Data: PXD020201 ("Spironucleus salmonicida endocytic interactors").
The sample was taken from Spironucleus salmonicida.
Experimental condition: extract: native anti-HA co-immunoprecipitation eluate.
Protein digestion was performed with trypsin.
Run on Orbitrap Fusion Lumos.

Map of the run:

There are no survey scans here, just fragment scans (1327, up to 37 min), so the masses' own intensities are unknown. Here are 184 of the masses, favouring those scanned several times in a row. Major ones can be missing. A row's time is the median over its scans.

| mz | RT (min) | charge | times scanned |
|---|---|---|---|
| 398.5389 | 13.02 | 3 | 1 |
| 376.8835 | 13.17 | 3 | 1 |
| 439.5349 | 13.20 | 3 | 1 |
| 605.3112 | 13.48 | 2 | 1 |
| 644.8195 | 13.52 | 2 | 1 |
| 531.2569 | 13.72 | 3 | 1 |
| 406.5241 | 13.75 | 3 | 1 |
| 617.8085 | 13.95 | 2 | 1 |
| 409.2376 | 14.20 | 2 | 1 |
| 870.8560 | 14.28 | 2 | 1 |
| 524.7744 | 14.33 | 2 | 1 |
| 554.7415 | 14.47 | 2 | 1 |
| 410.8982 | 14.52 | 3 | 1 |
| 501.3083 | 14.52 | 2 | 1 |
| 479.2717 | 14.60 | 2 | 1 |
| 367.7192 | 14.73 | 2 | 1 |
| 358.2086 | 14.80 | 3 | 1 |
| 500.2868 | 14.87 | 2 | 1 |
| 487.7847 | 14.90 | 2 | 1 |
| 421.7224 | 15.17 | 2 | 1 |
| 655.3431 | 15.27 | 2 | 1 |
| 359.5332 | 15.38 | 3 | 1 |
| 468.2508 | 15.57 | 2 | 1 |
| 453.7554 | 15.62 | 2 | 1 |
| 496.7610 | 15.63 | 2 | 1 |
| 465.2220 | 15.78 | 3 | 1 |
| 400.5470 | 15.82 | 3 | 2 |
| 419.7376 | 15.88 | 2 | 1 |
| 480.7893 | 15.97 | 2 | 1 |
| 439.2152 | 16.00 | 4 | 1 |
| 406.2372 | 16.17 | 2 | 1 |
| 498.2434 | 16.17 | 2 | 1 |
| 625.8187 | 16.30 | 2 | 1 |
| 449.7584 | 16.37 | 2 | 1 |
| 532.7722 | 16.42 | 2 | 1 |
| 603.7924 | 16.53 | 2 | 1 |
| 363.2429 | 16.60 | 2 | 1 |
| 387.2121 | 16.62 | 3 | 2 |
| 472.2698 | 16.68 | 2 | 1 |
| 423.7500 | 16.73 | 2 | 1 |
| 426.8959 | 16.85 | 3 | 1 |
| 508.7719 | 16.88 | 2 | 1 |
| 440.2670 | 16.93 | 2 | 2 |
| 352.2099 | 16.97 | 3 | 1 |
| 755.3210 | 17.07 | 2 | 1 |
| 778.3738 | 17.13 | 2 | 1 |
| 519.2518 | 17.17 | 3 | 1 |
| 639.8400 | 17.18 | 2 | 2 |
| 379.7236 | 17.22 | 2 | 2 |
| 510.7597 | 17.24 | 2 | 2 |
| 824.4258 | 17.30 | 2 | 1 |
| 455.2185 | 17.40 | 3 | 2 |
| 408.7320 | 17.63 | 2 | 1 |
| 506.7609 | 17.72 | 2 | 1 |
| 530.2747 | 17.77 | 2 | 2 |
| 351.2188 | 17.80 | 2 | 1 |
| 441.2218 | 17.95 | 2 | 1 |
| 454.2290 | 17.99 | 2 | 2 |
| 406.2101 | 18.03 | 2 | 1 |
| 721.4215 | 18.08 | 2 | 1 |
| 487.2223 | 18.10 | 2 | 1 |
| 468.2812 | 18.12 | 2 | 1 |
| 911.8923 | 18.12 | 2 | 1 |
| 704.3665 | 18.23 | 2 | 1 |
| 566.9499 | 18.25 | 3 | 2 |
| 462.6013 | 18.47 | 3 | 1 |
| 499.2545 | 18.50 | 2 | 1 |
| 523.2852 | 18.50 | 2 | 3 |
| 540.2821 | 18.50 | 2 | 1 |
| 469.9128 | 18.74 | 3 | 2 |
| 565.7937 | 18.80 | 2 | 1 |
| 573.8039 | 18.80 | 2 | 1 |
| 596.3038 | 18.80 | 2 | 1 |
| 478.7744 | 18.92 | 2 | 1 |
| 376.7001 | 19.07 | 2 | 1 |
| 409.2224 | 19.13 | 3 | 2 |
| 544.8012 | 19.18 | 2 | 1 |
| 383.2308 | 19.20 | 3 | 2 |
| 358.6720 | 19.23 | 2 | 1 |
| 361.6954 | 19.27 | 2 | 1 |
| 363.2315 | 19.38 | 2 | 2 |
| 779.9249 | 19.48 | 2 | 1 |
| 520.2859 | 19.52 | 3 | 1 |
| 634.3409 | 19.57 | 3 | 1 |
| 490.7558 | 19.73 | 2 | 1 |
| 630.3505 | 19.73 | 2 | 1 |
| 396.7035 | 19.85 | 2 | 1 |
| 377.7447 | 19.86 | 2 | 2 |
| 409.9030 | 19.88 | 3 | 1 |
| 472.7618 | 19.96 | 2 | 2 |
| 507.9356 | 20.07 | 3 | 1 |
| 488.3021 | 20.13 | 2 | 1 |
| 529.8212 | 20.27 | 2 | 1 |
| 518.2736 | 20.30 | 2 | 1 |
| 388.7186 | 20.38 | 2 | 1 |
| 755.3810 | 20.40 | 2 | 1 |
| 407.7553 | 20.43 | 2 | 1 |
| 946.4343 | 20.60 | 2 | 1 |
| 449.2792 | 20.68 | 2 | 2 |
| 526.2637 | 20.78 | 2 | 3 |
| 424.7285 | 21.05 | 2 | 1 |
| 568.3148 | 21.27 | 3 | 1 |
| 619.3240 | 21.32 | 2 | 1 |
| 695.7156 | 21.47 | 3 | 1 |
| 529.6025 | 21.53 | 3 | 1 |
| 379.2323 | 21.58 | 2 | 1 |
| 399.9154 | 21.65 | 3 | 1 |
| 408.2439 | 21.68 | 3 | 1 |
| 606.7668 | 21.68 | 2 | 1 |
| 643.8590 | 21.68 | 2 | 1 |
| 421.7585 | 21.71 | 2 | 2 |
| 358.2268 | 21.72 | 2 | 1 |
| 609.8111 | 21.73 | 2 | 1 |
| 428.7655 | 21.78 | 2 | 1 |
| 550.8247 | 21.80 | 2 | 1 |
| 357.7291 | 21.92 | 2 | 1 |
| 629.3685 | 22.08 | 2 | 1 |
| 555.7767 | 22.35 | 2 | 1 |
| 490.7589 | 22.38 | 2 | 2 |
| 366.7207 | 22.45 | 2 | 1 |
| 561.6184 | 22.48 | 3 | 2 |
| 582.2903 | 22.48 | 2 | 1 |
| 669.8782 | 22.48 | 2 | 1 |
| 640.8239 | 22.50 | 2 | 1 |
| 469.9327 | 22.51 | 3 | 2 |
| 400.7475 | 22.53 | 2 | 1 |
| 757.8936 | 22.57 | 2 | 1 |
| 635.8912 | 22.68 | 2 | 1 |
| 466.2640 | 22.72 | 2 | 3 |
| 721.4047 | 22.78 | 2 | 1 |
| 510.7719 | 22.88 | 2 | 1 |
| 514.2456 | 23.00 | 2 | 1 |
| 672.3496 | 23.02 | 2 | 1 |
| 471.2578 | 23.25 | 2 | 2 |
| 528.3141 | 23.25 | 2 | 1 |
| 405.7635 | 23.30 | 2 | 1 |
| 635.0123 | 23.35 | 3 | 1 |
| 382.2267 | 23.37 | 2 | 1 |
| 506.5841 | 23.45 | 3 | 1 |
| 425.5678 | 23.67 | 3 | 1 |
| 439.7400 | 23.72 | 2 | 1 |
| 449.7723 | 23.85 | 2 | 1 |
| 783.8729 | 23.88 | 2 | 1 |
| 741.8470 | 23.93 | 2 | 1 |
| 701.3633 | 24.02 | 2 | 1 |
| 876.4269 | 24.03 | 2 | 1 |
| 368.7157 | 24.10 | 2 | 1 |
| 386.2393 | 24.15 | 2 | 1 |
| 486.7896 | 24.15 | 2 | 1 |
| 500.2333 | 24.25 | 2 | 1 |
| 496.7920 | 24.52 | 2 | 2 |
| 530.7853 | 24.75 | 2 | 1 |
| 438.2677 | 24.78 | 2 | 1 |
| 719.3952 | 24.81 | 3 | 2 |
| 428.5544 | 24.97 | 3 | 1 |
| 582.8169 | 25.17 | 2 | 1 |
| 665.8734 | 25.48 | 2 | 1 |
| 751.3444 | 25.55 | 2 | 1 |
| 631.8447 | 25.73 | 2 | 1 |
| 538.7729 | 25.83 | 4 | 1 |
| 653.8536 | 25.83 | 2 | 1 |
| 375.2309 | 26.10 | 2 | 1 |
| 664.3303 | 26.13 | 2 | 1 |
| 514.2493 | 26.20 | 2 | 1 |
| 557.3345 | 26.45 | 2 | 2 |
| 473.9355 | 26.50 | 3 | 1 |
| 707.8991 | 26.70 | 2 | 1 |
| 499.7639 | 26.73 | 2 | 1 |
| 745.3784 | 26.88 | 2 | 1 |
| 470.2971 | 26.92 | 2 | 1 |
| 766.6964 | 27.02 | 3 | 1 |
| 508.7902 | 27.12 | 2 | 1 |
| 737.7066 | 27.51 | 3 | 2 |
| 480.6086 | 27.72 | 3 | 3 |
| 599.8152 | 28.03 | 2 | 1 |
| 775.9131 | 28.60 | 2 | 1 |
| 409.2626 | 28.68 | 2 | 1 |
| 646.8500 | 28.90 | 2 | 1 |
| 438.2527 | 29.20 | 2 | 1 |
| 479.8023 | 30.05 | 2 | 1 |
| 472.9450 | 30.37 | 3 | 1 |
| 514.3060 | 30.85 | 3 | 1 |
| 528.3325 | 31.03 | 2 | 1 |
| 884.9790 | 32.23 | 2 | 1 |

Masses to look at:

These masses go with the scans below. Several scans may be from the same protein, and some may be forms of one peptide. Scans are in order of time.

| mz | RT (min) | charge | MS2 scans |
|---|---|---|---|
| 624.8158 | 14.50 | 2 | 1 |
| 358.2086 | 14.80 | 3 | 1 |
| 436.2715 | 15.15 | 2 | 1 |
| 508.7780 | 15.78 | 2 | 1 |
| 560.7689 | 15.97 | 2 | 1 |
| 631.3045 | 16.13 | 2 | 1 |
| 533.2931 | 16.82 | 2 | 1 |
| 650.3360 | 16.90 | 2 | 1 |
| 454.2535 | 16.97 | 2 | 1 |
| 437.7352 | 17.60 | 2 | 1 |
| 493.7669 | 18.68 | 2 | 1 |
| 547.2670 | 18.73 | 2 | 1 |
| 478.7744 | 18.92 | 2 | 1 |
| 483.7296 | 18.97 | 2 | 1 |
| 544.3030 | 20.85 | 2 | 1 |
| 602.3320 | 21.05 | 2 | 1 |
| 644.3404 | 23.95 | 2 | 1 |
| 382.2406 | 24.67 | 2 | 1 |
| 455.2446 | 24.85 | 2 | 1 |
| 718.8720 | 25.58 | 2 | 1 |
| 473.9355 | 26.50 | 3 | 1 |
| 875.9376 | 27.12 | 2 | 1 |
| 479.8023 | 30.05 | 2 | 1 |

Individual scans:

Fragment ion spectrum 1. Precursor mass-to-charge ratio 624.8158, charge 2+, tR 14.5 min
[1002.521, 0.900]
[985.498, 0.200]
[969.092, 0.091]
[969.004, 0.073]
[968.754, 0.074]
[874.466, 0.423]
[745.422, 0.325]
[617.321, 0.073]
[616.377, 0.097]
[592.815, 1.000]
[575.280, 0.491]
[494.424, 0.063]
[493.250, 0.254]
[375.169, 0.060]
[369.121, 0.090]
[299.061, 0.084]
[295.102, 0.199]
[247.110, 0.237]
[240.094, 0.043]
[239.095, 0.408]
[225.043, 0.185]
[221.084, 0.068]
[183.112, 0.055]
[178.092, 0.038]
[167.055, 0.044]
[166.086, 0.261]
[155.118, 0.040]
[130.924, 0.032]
Matches:
  VM[Oxidation]QEEELARK: 99%
Source protein: Radial-spoke protein (SS50377_15690, V6LIL6)
Identified fragments: 183.112 (b(2)-CH4SO), 247.110 (b(2)), 375.169 (b(3)), 493.250 (y(8)-NH3^2), 575.280 (y(9)^2), 592.815 (precursor-CH4SO^2), 616.377 (y(5)), 745.422 (y(6)), 874.466 (y(7)), 985.498 (y(8)-NH3), 1002.521 (y(8))

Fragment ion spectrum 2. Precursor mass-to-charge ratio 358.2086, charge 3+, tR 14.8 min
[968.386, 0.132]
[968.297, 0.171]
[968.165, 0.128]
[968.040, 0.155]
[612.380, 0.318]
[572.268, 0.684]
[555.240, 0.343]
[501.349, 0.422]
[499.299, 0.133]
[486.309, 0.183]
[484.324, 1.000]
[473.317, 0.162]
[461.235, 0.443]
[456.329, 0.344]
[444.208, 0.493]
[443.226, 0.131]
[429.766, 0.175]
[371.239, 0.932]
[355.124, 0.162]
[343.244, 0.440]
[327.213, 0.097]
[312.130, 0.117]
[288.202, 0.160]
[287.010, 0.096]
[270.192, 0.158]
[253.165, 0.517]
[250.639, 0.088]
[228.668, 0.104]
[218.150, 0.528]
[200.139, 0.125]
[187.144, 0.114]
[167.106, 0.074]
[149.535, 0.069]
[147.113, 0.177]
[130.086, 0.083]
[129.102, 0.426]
Matches:
  LRTLQQDAK: 99%
Source protein: Radial-spoke protein (SS50377_15690, V6LIL6)
Identified fragments: 129.102 (y(1)-H2O), 130.086 (y(1)-NH3), 147.113 (y(1)), 200.139 (y(2)-H2O), 218.150 (y(2)), 253.165 (b(2)-NH3), 270.192 (b(2)), 343.244 (a(3)), 371.239 (b(3)), 443.226 (y(4)-H2O), 444.208 (y(4)-NH3), 456.329 (a(4)), 461.235 (y(4)), 484.324 (b(4)), 499.299 (internal RTLQ), 572.268 (y(5)-NH3), 612.380 (b(5))

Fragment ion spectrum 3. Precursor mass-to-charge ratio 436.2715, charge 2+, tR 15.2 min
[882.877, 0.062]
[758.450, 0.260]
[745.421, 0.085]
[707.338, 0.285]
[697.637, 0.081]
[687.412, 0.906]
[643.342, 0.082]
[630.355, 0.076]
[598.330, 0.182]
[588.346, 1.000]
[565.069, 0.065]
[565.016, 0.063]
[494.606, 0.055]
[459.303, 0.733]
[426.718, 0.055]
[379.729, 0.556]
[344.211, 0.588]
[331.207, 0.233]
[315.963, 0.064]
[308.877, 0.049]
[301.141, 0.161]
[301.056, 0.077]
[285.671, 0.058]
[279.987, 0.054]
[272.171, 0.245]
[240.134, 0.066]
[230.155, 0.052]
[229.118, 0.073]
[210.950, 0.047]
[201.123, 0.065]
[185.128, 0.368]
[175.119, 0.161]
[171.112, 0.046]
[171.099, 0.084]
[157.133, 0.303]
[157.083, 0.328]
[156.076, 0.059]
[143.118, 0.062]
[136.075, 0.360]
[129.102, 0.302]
Matches:
  LAVEKGVR: 99%
Source protein: Radial-spoke protein (SS50377_15690, V6LIL6)
Identified fragments: 143.118 (internal AV-CO), 157.133 (a(2)), 171.112 (internal AV), 175.119 (y(1)), 185.128 (b(2)), 201.123 (internal VE-CO), 229.118 (internal VE), 230.155 (y(4)^2), 285.671 (y(5)-H2O^2), 331.207 (y(3)), 344.211 (y(6)^2), 379.729 (y(7)^2), 459.303 (y(4)), 588.346 (y(5)), 687.412 (y(6)), 758.450 (y(7))

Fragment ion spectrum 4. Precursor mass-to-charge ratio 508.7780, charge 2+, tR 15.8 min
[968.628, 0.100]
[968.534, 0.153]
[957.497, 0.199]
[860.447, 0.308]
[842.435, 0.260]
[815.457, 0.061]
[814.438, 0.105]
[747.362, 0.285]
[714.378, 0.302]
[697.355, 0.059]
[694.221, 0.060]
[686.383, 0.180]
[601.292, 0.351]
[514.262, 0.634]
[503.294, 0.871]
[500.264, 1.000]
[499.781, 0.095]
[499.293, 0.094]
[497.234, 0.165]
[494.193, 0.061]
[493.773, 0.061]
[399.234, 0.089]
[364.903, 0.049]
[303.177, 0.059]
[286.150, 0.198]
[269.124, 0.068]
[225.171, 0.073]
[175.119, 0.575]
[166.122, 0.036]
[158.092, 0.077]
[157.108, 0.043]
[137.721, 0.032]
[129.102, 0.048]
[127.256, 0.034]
Matches:
  RIEDSLQR: 99%
Source protein: SF-assemblin (SS50377_15378, V6LJG0)
Identified fragments: 157.108 (y(1)-H2O), 158.092 (y(1)-NH3), 175.119 (y(1)), 286.150 (y(2)-NH3), 303.177 (y(2)), 399.234 (b(3)), 497.234 (b(4)-NH3), 500.264 (precursor-NH3^2), 503.294 (y(4)), 514.262 (b(4)), 601.292 (b(5)), 686.383 (a(6)), 697.355 (b(6)-NH3), 714.378 (b(6)), 747.362 (y(6)), 814.438 (a(7)), 842.435 (b(7)), 860.447 (y(7))

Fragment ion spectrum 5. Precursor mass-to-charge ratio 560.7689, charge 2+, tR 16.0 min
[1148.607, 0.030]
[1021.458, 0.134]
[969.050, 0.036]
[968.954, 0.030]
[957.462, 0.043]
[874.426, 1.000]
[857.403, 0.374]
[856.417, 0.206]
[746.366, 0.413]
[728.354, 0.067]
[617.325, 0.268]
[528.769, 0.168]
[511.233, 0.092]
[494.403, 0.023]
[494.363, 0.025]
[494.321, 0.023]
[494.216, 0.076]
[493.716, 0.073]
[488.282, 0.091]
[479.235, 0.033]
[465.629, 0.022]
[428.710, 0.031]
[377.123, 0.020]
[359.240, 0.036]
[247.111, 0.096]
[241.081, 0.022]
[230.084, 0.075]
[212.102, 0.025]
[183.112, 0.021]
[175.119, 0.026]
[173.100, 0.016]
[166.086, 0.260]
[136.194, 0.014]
Compared with scan 1, the neutral mass is about 128.09 Da lighter. The peaks in common include scan 1's b(2). Moved by the same mass, divided by the ion's charge: scan 1's y(5) to 488.282 (y(4) here), y(6) to 617.325 (y(5) here), y(7) to 746.366 (y(6) here), y(8) to 874.426 (y(7) here), y(9)^2 to 511.233 (y(8)^2 here).
Matches:
  VM[Oxidation]QEEELAR: 99%
Source protein: Radial-spoke protein (SS50377_15690, V6LIL6)
Identified fragments: 175.119 (y(1)), 183.112 (b(2)-CH4SO), 247.111 (b(2)), 359.240 (y(3)), 428.710 (y(7)-H2O^2), 479.235 (y(8)-CH4SO^2), 488.282 (y(4)), 511.233 (y(8)^2), 528.769 (precursor-CH4SO^2), 617.325 (y(5)), 728.354 (y(6)-H2O), 746.366 (y(6)), 856.417 (y(7)-H2O), 857.403 (y(7)-NH3), 874.426 (y(7)), 957.462 (y(8)-CH4SO), 1021.458 (y(8))

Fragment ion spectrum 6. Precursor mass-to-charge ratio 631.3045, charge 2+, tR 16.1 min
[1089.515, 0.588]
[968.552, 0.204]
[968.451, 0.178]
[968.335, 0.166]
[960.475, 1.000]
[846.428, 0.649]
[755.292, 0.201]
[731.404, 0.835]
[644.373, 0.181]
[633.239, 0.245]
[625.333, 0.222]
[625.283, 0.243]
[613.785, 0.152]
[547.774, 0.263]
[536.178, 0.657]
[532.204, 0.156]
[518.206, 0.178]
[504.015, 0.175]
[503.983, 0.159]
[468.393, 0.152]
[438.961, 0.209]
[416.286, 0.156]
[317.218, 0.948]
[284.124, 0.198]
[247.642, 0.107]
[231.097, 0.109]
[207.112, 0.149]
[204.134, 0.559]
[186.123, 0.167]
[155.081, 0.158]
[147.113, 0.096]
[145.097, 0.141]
Matches:
  ATENDSNNVLGK: 99%
Source protein: Transcription factor, CAP family protein (SS50377_18553, V6LNE8)
Identified fragments: 145.097 (a(2)), 147.113 (y(1)), 155.081 (b(2)-H2O), 186.123 (y(2)-H2O), 204.134 (y(2)), 231.097 (internal TE), 284.124 (b(3)-H2O), 317.218 (y(3)), 416.286 (y(4)), 644.373 (y(6)), 731.404 (y(7)), 846.428 (y(8)), 960.475 (y(9)), 1089.515 (y(10))

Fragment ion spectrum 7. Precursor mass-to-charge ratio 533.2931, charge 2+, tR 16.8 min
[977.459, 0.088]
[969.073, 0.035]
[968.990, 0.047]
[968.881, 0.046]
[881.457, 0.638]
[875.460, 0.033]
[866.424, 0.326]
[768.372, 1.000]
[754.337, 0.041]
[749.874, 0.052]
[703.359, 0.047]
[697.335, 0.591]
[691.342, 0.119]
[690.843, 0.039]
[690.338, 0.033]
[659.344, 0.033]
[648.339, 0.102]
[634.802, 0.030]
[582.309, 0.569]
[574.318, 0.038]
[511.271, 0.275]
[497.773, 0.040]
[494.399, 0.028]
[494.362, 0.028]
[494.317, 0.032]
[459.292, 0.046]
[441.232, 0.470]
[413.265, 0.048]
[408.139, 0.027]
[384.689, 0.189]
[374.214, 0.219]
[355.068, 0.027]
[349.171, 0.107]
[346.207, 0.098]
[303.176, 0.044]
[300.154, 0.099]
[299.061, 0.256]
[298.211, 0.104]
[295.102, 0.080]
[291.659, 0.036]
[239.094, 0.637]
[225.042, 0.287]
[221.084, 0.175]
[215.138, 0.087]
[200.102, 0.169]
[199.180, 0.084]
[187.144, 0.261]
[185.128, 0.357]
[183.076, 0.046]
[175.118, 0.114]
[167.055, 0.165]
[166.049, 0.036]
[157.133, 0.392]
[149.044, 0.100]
Matches:
  ALLADAHAQR: 99%
Source protein: Transcription factor, CAP family protein (SS50377_18553, V6LNE8)
Identified fragments: 157.133 (a(2)), 175.118 (y(1)), 185.128 (b(2)), 200.102 (internal AQ), 291.659 (y(5)^2), 298.211 (b(3)), 300.154 (internal LAD), 303.176 (y(2)), 349.171 (y(6)^2), 374.214 (y(3)), 384.689 (y(7)^2), 441.232 (y(8)^2), 497.773 (y(9)^2), 511.271 (y(4)), 582.309 (y(5)), 697.335 (y(6)), 768.372 (y(7)), 881.457 (y(8))

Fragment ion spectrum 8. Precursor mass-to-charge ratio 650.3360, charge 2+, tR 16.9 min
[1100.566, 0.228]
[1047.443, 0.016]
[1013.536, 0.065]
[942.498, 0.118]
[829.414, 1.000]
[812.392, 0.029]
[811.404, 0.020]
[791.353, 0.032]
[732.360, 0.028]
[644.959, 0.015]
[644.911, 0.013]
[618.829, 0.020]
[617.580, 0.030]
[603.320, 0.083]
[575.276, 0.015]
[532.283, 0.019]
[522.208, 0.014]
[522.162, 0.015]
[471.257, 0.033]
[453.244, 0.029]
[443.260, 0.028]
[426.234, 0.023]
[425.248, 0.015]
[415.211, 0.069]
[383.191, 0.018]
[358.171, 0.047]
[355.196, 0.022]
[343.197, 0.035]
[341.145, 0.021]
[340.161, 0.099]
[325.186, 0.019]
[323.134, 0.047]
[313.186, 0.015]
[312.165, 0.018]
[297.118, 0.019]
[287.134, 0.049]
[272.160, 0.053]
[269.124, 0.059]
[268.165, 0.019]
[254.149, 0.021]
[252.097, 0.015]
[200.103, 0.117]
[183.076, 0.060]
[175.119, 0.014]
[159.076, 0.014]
Matches:
  AQSALPEATQQR: 99%
Source protein: Radial-spoke protein (SS50377_15690, V6LIL6)
Identified fragments: 159.076 (internal SA), 175.119 (y(1)), 183.076 (b(2)-NH3), 200.103 (b(2)), 254.149 (internal SAL-H2O), 269.124 (b(3)-H2O), 272.160 (internal SAL), 287.134 (b(3)), 340.161 (b(4)-H2O), 341.145 (b(4)-NH3), 358.171 (b(4)), 415.211 (y(7)^2), 443.260 (a(5)), 453.244 (b(5)-H2O), 471.257 (b(5)), 532.283 (y(4)), 603.320 (y(5)), 732.360 (y(6)), 811.404 (y(7)-H2O), 812.392 (y(7)-NH3), 829.414 (y(7)), 942.498 (y(8)), 1013.536 (y(9)), 1100.566 (y(10))

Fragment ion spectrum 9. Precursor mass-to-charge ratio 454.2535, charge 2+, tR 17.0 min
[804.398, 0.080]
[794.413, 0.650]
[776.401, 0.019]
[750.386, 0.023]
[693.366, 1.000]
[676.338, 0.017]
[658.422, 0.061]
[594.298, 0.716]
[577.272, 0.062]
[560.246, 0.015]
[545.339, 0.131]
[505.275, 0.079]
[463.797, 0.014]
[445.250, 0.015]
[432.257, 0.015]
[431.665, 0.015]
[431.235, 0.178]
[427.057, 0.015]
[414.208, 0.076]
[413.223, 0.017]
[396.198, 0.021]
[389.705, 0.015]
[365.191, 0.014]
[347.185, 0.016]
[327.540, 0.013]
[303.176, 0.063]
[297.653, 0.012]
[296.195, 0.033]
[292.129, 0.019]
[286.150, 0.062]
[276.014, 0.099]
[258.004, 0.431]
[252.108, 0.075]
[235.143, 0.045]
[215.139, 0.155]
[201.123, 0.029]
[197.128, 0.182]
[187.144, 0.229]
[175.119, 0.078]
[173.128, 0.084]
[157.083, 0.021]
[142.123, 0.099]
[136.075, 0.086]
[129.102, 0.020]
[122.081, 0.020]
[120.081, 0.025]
Matches:
  ITVYQQR: 99%
Source protein: Uncharacterized protein (SS50377_10463, V6LYC9)
Identified fragments: 136.075 (immonium Y), 173.128 (internal TV-CO), 175.119 (y(1)), 187.144 (a(2)), 197.128 (b(2)-H2O), 201.123 (internal TV), 215.139 (b(2)), 286.150 (y(2)-NH3), 292.129 (internal YQ), 296.195 (b(3)-H2O), 297.653 (y(4)^2), 303.176 (y(2)), 347.185 (y(5)^2), 413.223 (y(3)-H2O), 414.208 (y(3)-NH3), 431.235 (y(3)), 445.250 (precursor-H2O^2), 577.272 (y(4)-NH3), 594.298 (y(4)), 676.338 (y(5)-NH3), 693.366 (y(5)), 776.401 (y(6)-H2O), 794.413 (y(6))

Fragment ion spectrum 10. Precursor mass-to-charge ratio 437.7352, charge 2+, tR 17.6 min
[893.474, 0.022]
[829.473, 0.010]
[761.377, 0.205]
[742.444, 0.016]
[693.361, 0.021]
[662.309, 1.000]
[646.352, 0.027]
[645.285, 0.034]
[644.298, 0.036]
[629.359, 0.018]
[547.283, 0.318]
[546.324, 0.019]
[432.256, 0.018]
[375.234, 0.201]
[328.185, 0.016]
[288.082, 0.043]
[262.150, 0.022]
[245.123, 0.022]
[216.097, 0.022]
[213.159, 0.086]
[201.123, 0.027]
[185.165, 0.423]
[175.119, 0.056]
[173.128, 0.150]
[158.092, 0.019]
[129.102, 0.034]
Matches:
  LVDGDLSR: 99%
Source protein: Glucokinase (SS50377_17536, V6LQ12)
Identified fragments: 158.092 (y(1)-NH3), 173.128 (internal LS-CO), 175.119 (y(1)), 185.165 (a(2)), 201.123 (internal LS), 213.159 (b(2)), 245.123 (y(2)-NH3), 262.150 (y(2)), 288.082 (internal DGD), 328.185 (b(3)), 375.234 (y(3)), 547.283 (y(5)), 644.298 (y(6)-H2O), 645.285 (y(6)-NH3), 662.309 (y(6)), 761.377 (y(7))

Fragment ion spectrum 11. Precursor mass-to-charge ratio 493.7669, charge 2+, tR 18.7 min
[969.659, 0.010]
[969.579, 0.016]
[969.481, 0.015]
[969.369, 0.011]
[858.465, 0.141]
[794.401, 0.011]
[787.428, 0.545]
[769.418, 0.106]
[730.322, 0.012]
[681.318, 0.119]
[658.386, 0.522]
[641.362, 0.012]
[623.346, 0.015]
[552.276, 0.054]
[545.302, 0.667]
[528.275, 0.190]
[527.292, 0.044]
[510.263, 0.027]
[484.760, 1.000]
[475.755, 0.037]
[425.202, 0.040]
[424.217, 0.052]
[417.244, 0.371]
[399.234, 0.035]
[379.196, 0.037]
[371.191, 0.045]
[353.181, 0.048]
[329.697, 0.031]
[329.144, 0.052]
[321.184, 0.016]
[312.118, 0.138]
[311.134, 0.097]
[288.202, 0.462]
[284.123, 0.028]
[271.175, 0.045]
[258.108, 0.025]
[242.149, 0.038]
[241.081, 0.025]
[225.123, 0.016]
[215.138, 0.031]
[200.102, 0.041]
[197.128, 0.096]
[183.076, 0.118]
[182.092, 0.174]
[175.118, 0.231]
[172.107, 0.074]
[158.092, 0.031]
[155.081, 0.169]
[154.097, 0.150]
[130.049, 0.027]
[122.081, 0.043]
Matches:
  QAELQEIR: 99%
Source protein: Radial-spoke protein (SS50377_15690, V6LIL6)
Identified fragments: 158.092 (y(1)-NH3), 172.107 (a(2)), 175.118 (y(1)), 182.092 (b(2)-H2O), 183.076 (b(2)-NH3), 200.102 (b(2)), 242.149 (internal LQ), 258.108 (internal QE), 271.175 (y(2)-NH3), 288.202 (y(2)), 311.134 (b(3)-H2O), 312.118 (b(3)-NH3), 321.184 (y(5)-NH3^2), 329.144 (b(3)), 329.697 (y(5)^2), 353.181 (internal ELQ-H2O), 371.191 (internal ELQ), 399.234 (y(3)-H2O), 417.244 (y(3)), 424.217 (b(4)-H2O), 425.202 (b(4)-NH3), 484.760 (precursor-H2O^2), 527.292 (y(4)-H2O), 528.275 (y(4)-NH3), 545.302 (y(4)), 552.276 (b(5)-H2O), 641.362 (y(5)-NH3), 658.386 (y(5)), 681.318 (b(6)-H2O), 769.418 (y(6)-H2O), 787.428 (y(6)), 794.401 (b(7)-H2O), 858.465 (y(7))

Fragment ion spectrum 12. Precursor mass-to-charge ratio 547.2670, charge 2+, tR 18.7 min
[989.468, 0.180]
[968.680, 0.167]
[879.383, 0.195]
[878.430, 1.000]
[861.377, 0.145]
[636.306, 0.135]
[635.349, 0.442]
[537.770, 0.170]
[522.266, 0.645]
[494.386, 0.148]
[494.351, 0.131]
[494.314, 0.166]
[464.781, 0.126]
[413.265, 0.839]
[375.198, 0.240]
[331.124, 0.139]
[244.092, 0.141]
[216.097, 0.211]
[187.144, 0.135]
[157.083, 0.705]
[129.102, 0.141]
Matches:
  SQDQLFNNK: 99%
Source protein: Ankyrin repeat-containing protein (SS50377_17571, V6LEA2)
Identified fragments: 129.102 (y(1)-H2O), 216.097 (b(2)), 244.092 (internal QD), 331.124 (b(3)), 375.198 (y(3)), 522.266 (y(4)), 635.349 (y(5)), 878.430 (y(7)), 989.468 (y(8)-NH3)

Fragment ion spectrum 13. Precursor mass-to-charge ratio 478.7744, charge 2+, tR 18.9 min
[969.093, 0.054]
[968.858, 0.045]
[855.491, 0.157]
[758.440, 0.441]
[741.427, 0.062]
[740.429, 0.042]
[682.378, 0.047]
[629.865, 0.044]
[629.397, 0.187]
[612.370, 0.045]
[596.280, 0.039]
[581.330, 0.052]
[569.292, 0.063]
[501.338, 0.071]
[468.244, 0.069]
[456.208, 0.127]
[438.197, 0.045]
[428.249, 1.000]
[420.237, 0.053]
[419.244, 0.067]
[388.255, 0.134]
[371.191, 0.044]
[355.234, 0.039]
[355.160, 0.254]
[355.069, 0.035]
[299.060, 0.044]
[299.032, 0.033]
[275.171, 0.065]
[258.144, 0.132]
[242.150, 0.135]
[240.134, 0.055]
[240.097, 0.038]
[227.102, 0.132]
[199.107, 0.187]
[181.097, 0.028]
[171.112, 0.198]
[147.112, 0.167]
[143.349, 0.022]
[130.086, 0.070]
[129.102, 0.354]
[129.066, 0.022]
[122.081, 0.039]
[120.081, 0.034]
Matches:
  TPEQILQK: 99%
Source protein: Transcription factor, CAP family protein (SS50377_18553, V6LNE8)
Identified fragments: 129.102 (y(1)-H2O), 130.086 (y(1)-NH3), 147.112 (y(1)), 171.112 (a(2)), 181.097 (b(2)-H2O), 199.107 (b(2)), 227.102 (internal PE), 242.150 (internal QI), 258.144 (y(2)-NH3), 275.171 (y(2)), 355.160 (internal PEQ), 355.234 (internal QIL), 371.191 (internal EQI), 388.255 (y(3)), 419.244 (y(7)-H2O^2), 428.249 (y(7)^2), 438.197 (b(4)-H2O), 456.208 (b(4)), 468.244 (internal PEQI), 501.338 (y(4)), 569.292 (b(5)), 581.330 (internal PEQIL), 612.370 (y(5)-NH3), 629.397 (y(5)), 682.378 (b(6)), 740.429 (y(6)-H2O), 758.440 (y(6)), 855.491 (y(7))

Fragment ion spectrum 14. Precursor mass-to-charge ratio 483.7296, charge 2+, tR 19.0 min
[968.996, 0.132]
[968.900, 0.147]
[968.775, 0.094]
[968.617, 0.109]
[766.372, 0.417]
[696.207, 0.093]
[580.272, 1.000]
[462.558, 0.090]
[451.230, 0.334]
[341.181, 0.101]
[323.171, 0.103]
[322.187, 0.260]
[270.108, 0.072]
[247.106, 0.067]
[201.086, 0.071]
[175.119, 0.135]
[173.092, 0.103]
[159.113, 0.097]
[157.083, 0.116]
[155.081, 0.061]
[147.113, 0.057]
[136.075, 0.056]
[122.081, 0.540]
Matches:
  EASVEEFR: 99%
Source protein: guanylate kinase (SS50377_16948, V6LR81)
Identified fragments: 173.092 (a(2)), 175.119 (y(1)), 201.086 (b(2)), 270.108 (b(3)-H2O), 322.187 (y(2)), 451.230 (y(3)), 580.272 (y(4)), 766.372 (y(6))

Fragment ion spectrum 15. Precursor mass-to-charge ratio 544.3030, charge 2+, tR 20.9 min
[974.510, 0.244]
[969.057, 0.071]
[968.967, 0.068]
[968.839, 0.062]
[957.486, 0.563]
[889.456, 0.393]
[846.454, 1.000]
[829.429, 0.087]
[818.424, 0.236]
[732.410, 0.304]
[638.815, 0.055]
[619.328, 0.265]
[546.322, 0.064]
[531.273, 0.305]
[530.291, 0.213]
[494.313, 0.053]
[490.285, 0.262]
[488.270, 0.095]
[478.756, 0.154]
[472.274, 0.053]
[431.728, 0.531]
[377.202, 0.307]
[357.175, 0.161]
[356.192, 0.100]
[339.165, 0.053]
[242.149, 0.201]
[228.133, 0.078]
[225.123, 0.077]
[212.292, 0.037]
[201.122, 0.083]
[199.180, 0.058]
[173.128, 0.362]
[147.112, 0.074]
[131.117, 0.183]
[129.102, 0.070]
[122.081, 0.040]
Matches:
  IQNLEITEK: 99%
Source protein: Ankyrin repeat-containing protein (SS50377_17571, V6LEA2)
Identified fragments: 129.102 (y(1)-H2O), 147.112 (y(1)), 225.123 (b(2)-NH3), 228.133 (internal NL), 242.149 (b(2)), 339.165 (b(3)-NH3), 356.192 (b(3)), 357.175 (internal NLE), 377.202 (y(3)), 472.274 (y(4)-H2O), 478.756 (y(8)-H2O^2), 490.285 (y(4)), 619.328 (y(5)), 732.410 (y(6)), 829.429 (y(7)-NH3), 846.454 (y(7)), 957.486 (y(8)-NH3), 974.510 (y(8))

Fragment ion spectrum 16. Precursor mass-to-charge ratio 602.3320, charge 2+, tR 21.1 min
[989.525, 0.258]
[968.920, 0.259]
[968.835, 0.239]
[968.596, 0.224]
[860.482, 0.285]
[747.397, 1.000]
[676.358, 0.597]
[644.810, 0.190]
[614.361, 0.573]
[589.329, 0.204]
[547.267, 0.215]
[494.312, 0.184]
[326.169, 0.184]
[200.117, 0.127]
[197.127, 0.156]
Matches:
  LTEIASSLQNK: 99%
Source protein: SF-assemblin (SS50377_15378, V6LJG0)
Identified fragments: 197.127 (b(2)-H2O), 326.169 (b(3)-H2O), 589.329 (y(5)), 676.358 (y(6)), 747.397 (y(7)), 860.482 (y(8)), 989.525 (y(9))

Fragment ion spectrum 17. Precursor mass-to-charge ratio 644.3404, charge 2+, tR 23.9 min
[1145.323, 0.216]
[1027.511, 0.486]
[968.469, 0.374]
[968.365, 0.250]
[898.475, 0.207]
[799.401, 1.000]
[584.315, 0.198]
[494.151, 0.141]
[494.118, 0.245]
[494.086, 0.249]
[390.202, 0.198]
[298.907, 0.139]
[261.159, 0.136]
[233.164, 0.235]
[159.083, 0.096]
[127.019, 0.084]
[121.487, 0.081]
Matches:
  LFEVGSAPNPTR: 90%
Source protein: Serine/threonine-protein phosphatase (SS50377_14273, V6LLY7)
Identified fragments: 233.164 (a(2)), 261.159 (b(2)), 390.202 (b(3)), 584.315 (y(5)), 799.401 (y(8)), 898.475 (y(9)), 1027.511 (y(10))

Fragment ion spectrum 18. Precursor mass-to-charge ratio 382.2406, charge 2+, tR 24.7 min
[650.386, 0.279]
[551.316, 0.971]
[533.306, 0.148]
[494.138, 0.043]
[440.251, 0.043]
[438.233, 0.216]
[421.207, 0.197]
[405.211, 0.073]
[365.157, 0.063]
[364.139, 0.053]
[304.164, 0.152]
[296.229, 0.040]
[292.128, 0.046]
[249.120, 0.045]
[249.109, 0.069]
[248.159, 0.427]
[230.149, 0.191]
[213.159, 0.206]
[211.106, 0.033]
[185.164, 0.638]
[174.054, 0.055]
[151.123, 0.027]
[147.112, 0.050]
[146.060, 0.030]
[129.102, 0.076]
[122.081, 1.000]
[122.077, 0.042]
Matches: no peptide assigned

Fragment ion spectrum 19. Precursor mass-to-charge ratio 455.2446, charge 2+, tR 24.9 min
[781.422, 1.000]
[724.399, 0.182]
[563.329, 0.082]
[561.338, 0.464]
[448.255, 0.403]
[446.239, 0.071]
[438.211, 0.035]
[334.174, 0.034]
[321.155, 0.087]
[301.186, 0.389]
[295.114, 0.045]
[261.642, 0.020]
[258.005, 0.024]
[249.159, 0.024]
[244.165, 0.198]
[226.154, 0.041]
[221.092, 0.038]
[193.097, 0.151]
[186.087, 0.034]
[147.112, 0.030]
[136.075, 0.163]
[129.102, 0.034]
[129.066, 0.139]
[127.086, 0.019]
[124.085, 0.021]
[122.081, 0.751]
Matches:
  GAGYLFGPK: 99%
Source protein: Serine/threonine-protein phosphatase (SS50377_14273, V6LLY7)
Identified fragments: 129.066 (b(2)), 129.102 (y(1)-H2O), 136.075 (immonium Y), 147.112 (y(1)), 186.087 (b(3)), 193.097 (internal GY-CO), 221.092 (internal GY), 226.154 (y(2)-H2O), 244.165 (y(2)), 301.186 (y(3)), 334.174 (internal GYL), 446.239 (precursor-H2O^2), 448.255 (y(4)), 561.338 (y(5)), 724.399 (y(6)), 781.422 (y(7))

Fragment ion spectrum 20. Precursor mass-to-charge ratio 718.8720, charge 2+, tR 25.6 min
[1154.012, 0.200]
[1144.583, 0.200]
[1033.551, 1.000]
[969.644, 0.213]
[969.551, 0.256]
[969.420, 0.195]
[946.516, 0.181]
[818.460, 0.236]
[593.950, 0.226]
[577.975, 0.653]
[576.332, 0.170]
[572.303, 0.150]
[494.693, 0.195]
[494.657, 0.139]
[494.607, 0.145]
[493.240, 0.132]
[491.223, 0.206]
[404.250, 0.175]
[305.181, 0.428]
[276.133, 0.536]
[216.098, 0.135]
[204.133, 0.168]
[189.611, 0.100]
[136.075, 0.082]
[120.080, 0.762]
Matches:
  GAFQSQLETAVTGK: 99%
Source protein: Radial-spoke protein (SS50377_15690, V6LIL6)
Identified fragments: 120.080 (immonium F), 204.133 (y(2)), 216.098 (internal QS), 276.133 (b(3)), 305.181 (y(3)), 404.250 (y(4)), 491.223 (b(5)), 572.303 (y(11)-H2O^2), 576.332 (y(6)), 818.460 (y(8)), 946.516 (y(9)), 1033.551 (y(10)), 1144.583 (y(11)-NH3)

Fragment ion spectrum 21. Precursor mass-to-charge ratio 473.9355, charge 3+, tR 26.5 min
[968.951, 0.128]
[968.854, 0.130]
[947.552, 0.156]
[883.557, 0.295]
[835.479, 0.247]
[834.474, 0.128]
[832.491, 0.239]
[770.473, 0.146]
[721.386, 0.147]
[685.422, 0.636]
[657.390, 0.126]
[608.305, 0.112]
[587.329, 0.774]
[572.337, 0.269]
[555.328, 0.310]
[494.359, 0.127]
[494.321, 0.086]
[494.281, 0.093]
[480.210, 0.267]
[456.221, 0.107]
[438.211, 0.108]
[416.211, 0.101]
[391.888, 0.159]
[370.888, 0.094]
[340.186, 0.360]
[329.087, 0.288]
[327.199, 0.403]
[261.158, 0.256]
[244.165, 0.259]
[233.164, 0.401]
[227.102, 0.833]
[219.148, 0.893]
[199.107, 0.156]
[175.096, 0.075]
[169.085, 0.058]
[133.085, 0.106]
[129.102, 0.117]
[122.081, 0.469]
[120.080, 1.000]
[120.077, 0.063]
Matches:
  FVPEIILKGM[Oxidation]EK: 99%
Source protein: Radial-spoke protein (SS50377_15690, V6LIL6)
Identified fragments: 120.080 (immonium F), 129.102 (y(1)-H2O), 219.148 (a(2)), 340.186 (internal PEI), 391.888 (y(10)^3), 416.211 (y(4)-CH4SO), 480.210 (y(4)), 555.328 (y(10)-CH4SO^2), 587.329 (y(10)^2), 608.305 (y(5)), 657.390 (y(6)-CH4SO), 721.386 (y(6)), 770.473 (y(7)-CH4SO), 834.474 (y(7)), 883.557 (y(8)-CH4SO), 947.552 (y(8))

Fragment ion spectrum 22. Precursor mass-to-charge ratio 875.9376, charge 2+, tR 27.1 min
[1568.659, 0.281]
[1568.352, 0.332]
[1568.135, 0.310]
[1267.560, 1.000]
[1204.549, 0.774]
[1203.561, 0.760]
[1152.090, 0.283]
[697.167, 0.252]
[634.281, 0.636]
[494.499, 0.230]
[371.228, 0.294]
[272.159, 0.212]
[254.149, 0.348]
Matches:
  ASLVLPEEYEGGAIM[Oxidation]R: 60%
Source protein: E2F/DP family winged-helix DNA-binding domain-containing protein (SS50377_15304, V6LJM5), if the peptide is right
Identified fragments: 254.149 (b(3)-H2O), 272.159 (b(3)), 371.228 (b(4)), 634.281 (y(11)^2), 1203.561 (y(11)-CH4SO), 1267.560 (y(11))

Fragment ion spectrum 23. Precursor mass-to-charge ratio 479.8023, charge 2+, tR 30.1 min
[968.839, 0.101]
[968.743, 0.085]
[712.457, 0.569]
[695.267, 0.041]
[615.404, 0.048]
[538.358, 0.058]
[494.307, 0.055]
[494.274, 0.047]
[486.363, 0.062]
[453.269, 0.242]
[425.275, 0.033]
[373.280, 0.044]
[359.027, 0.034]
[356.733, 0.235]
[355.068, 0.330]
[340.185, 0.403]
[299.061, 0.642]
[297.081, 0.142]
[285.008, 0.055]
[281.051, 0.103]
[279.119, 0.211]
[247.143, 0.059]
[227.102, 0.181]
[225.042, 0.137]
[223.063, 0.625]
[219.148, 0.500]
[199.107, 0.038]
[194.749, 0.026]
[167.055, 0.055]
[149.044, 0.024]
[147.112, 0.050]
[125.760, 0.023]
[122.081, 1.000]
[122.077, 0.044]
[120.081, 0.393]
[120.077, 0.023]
Against scan 21, the neutral mass is about 461.19 Da lighter. Moved by the same mass, divided by the ion's charge: that scan's y(5) to 147.112 (y(1) here), y(7) to 373.280 (y(3) here), y(8) to 486.363 (y(4) here), y(10)^2 to 356.733 (y(6)^2 here).
Matches:
  FVPEIILK: 99%
Source protein: Radial-spoke protein (SS50377_15690, V6LIL6)
Identified fragments: 120.081 (immonium F), 147.112 (y(1)), 219.148 (a(2)), 247.143 (b(2)), 340.185 (internal PEI), 356.733 (y(6)^2), 373.280 (y(3)), 453.269 (internal PEII), 486.363 (y(4)), 615.404 (y(5)), 712.457 (y(6))

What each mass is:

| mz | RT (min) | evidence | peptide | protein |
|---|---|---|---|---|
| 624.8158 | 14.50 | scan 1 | VM[Oxidation]QEEELARK | Radial-spoke protein (V6LIL6) |
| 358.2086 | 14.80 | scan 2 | LRTLQQDAK | Radial-spoke protein (V6LIL6) |
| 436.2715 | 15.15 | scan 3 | LAVEKGVR | Radial-spoke protein (V6LIL6) |
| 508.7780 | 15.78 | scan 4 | RIEDSLQR | SF-assemblin (V6LJG0) |
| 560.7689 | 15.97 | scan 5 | VM[Oxidation]QEEELAR | Radial-spoke protein (V6LIL6) |
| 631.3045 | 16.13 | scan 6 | ATENDSNNVLGK | Transcription factor, CAP family protein (V6LNE8) |
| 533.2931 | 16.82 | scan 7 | ALLADAHAQR | Transcription factor, CAP family protein (V6LNE8) |
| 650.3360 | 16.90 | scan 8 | AQSALPEATQQR | Radial-spoke protein (V6LIL6) |
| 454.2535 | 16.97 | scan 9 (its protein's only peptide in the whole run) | ITVYQQR | Uncharacterized protein (V6LYC9) (rests on one peptide) |
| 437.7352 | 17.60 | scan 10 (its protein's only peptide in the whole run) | LVDGDLSR | Glucokinase (V6LQ12) (rests on one peptide) |
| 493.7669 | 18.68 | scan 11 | QAELQEIR | Radial-spoke protein (V6LIL6) |
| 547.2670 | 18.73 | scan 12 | SQDQLFNNK | Ankyrin repeat-containing protein (V6LEA2) |
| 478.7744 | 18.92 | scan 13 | TPEQILQK | Transcription factor, CAP family protein (V6LNE8) |
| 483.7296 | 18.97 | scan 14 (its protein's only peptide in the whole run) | EASVEEFR | guanylate kinase (V6LR81) (rests on one peptide) |
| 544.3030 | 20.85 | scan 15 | IQNLEITEK | Ankyrin repeat-containing protein (V6LEA2) |
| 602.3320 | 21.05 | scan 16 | LTEIASSLQNK | SF-assemblin (V6LJG0) |
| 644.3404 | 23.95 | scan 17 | LFEVGSAPNPTR | Serine/threonine-protein phosphatase (V6LLY7) |
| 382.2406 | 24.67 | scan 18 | unlabelled | - |
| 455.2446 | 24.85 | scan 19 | GAGYLFGPK | Serine/threonine-protein phosphatase (V6LLY7) |
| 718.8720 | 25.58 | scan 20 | GAFQSQLETAVTGK | Radial-spoke protein (V6LIL6) |
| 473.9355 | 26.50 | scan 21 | FVPEIILKGM[Oxidation]EK | Radial-spoke protein (V6LIL6) |
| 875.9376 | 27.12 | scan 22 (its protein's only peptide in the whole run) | ASLVLPEEYEGGAIM[Oxidation]R (uncertain) | E2F/DP family winged-helix DNA-binding domain-containing protein (V6LJM5), if the peptide is right (rests on one peptide) |
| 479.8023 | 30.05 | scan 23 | FVPEIILK | Radial-spoke protein (V6LIL6) |

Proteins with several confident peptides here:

- Scans 1, 2, 3, 5, 8, 11, 20, 21 and 23: 9 peptides of Radial-spoke protein (SS50377_15690, V6LIL6). These scans cover residues 24-44, 164-171, 195-204, 230-255 and 272-279 of its 285 residues.
- Scans 4 and 16: 2 peptides of SF-assemblin (SS50377_15378, V6LJG0). These scans cover residues 40-47 and 204-214 of its 244 residues.
- Scans 6, 7 and 13: 3 peptides of Transcription factor, CAP family protein (SS50377_18553, V6LNE8). These scans cover residues 31-40 and 85-104 of its 354 residues.
- Scans 12 and 15: 2 peptides of Ankyrin repeat-containing protein (SS50377_17571, V6LEA2). These scans cover residues 26-34 and 139-147 of its 223 residues.
- Scans 17 and 19: 2 peptides of Serine/threonine-protein phosphatase (SS50377_14273, V6LLY7). These scans cover residues 62-73 and 210-218 of its 299 residues.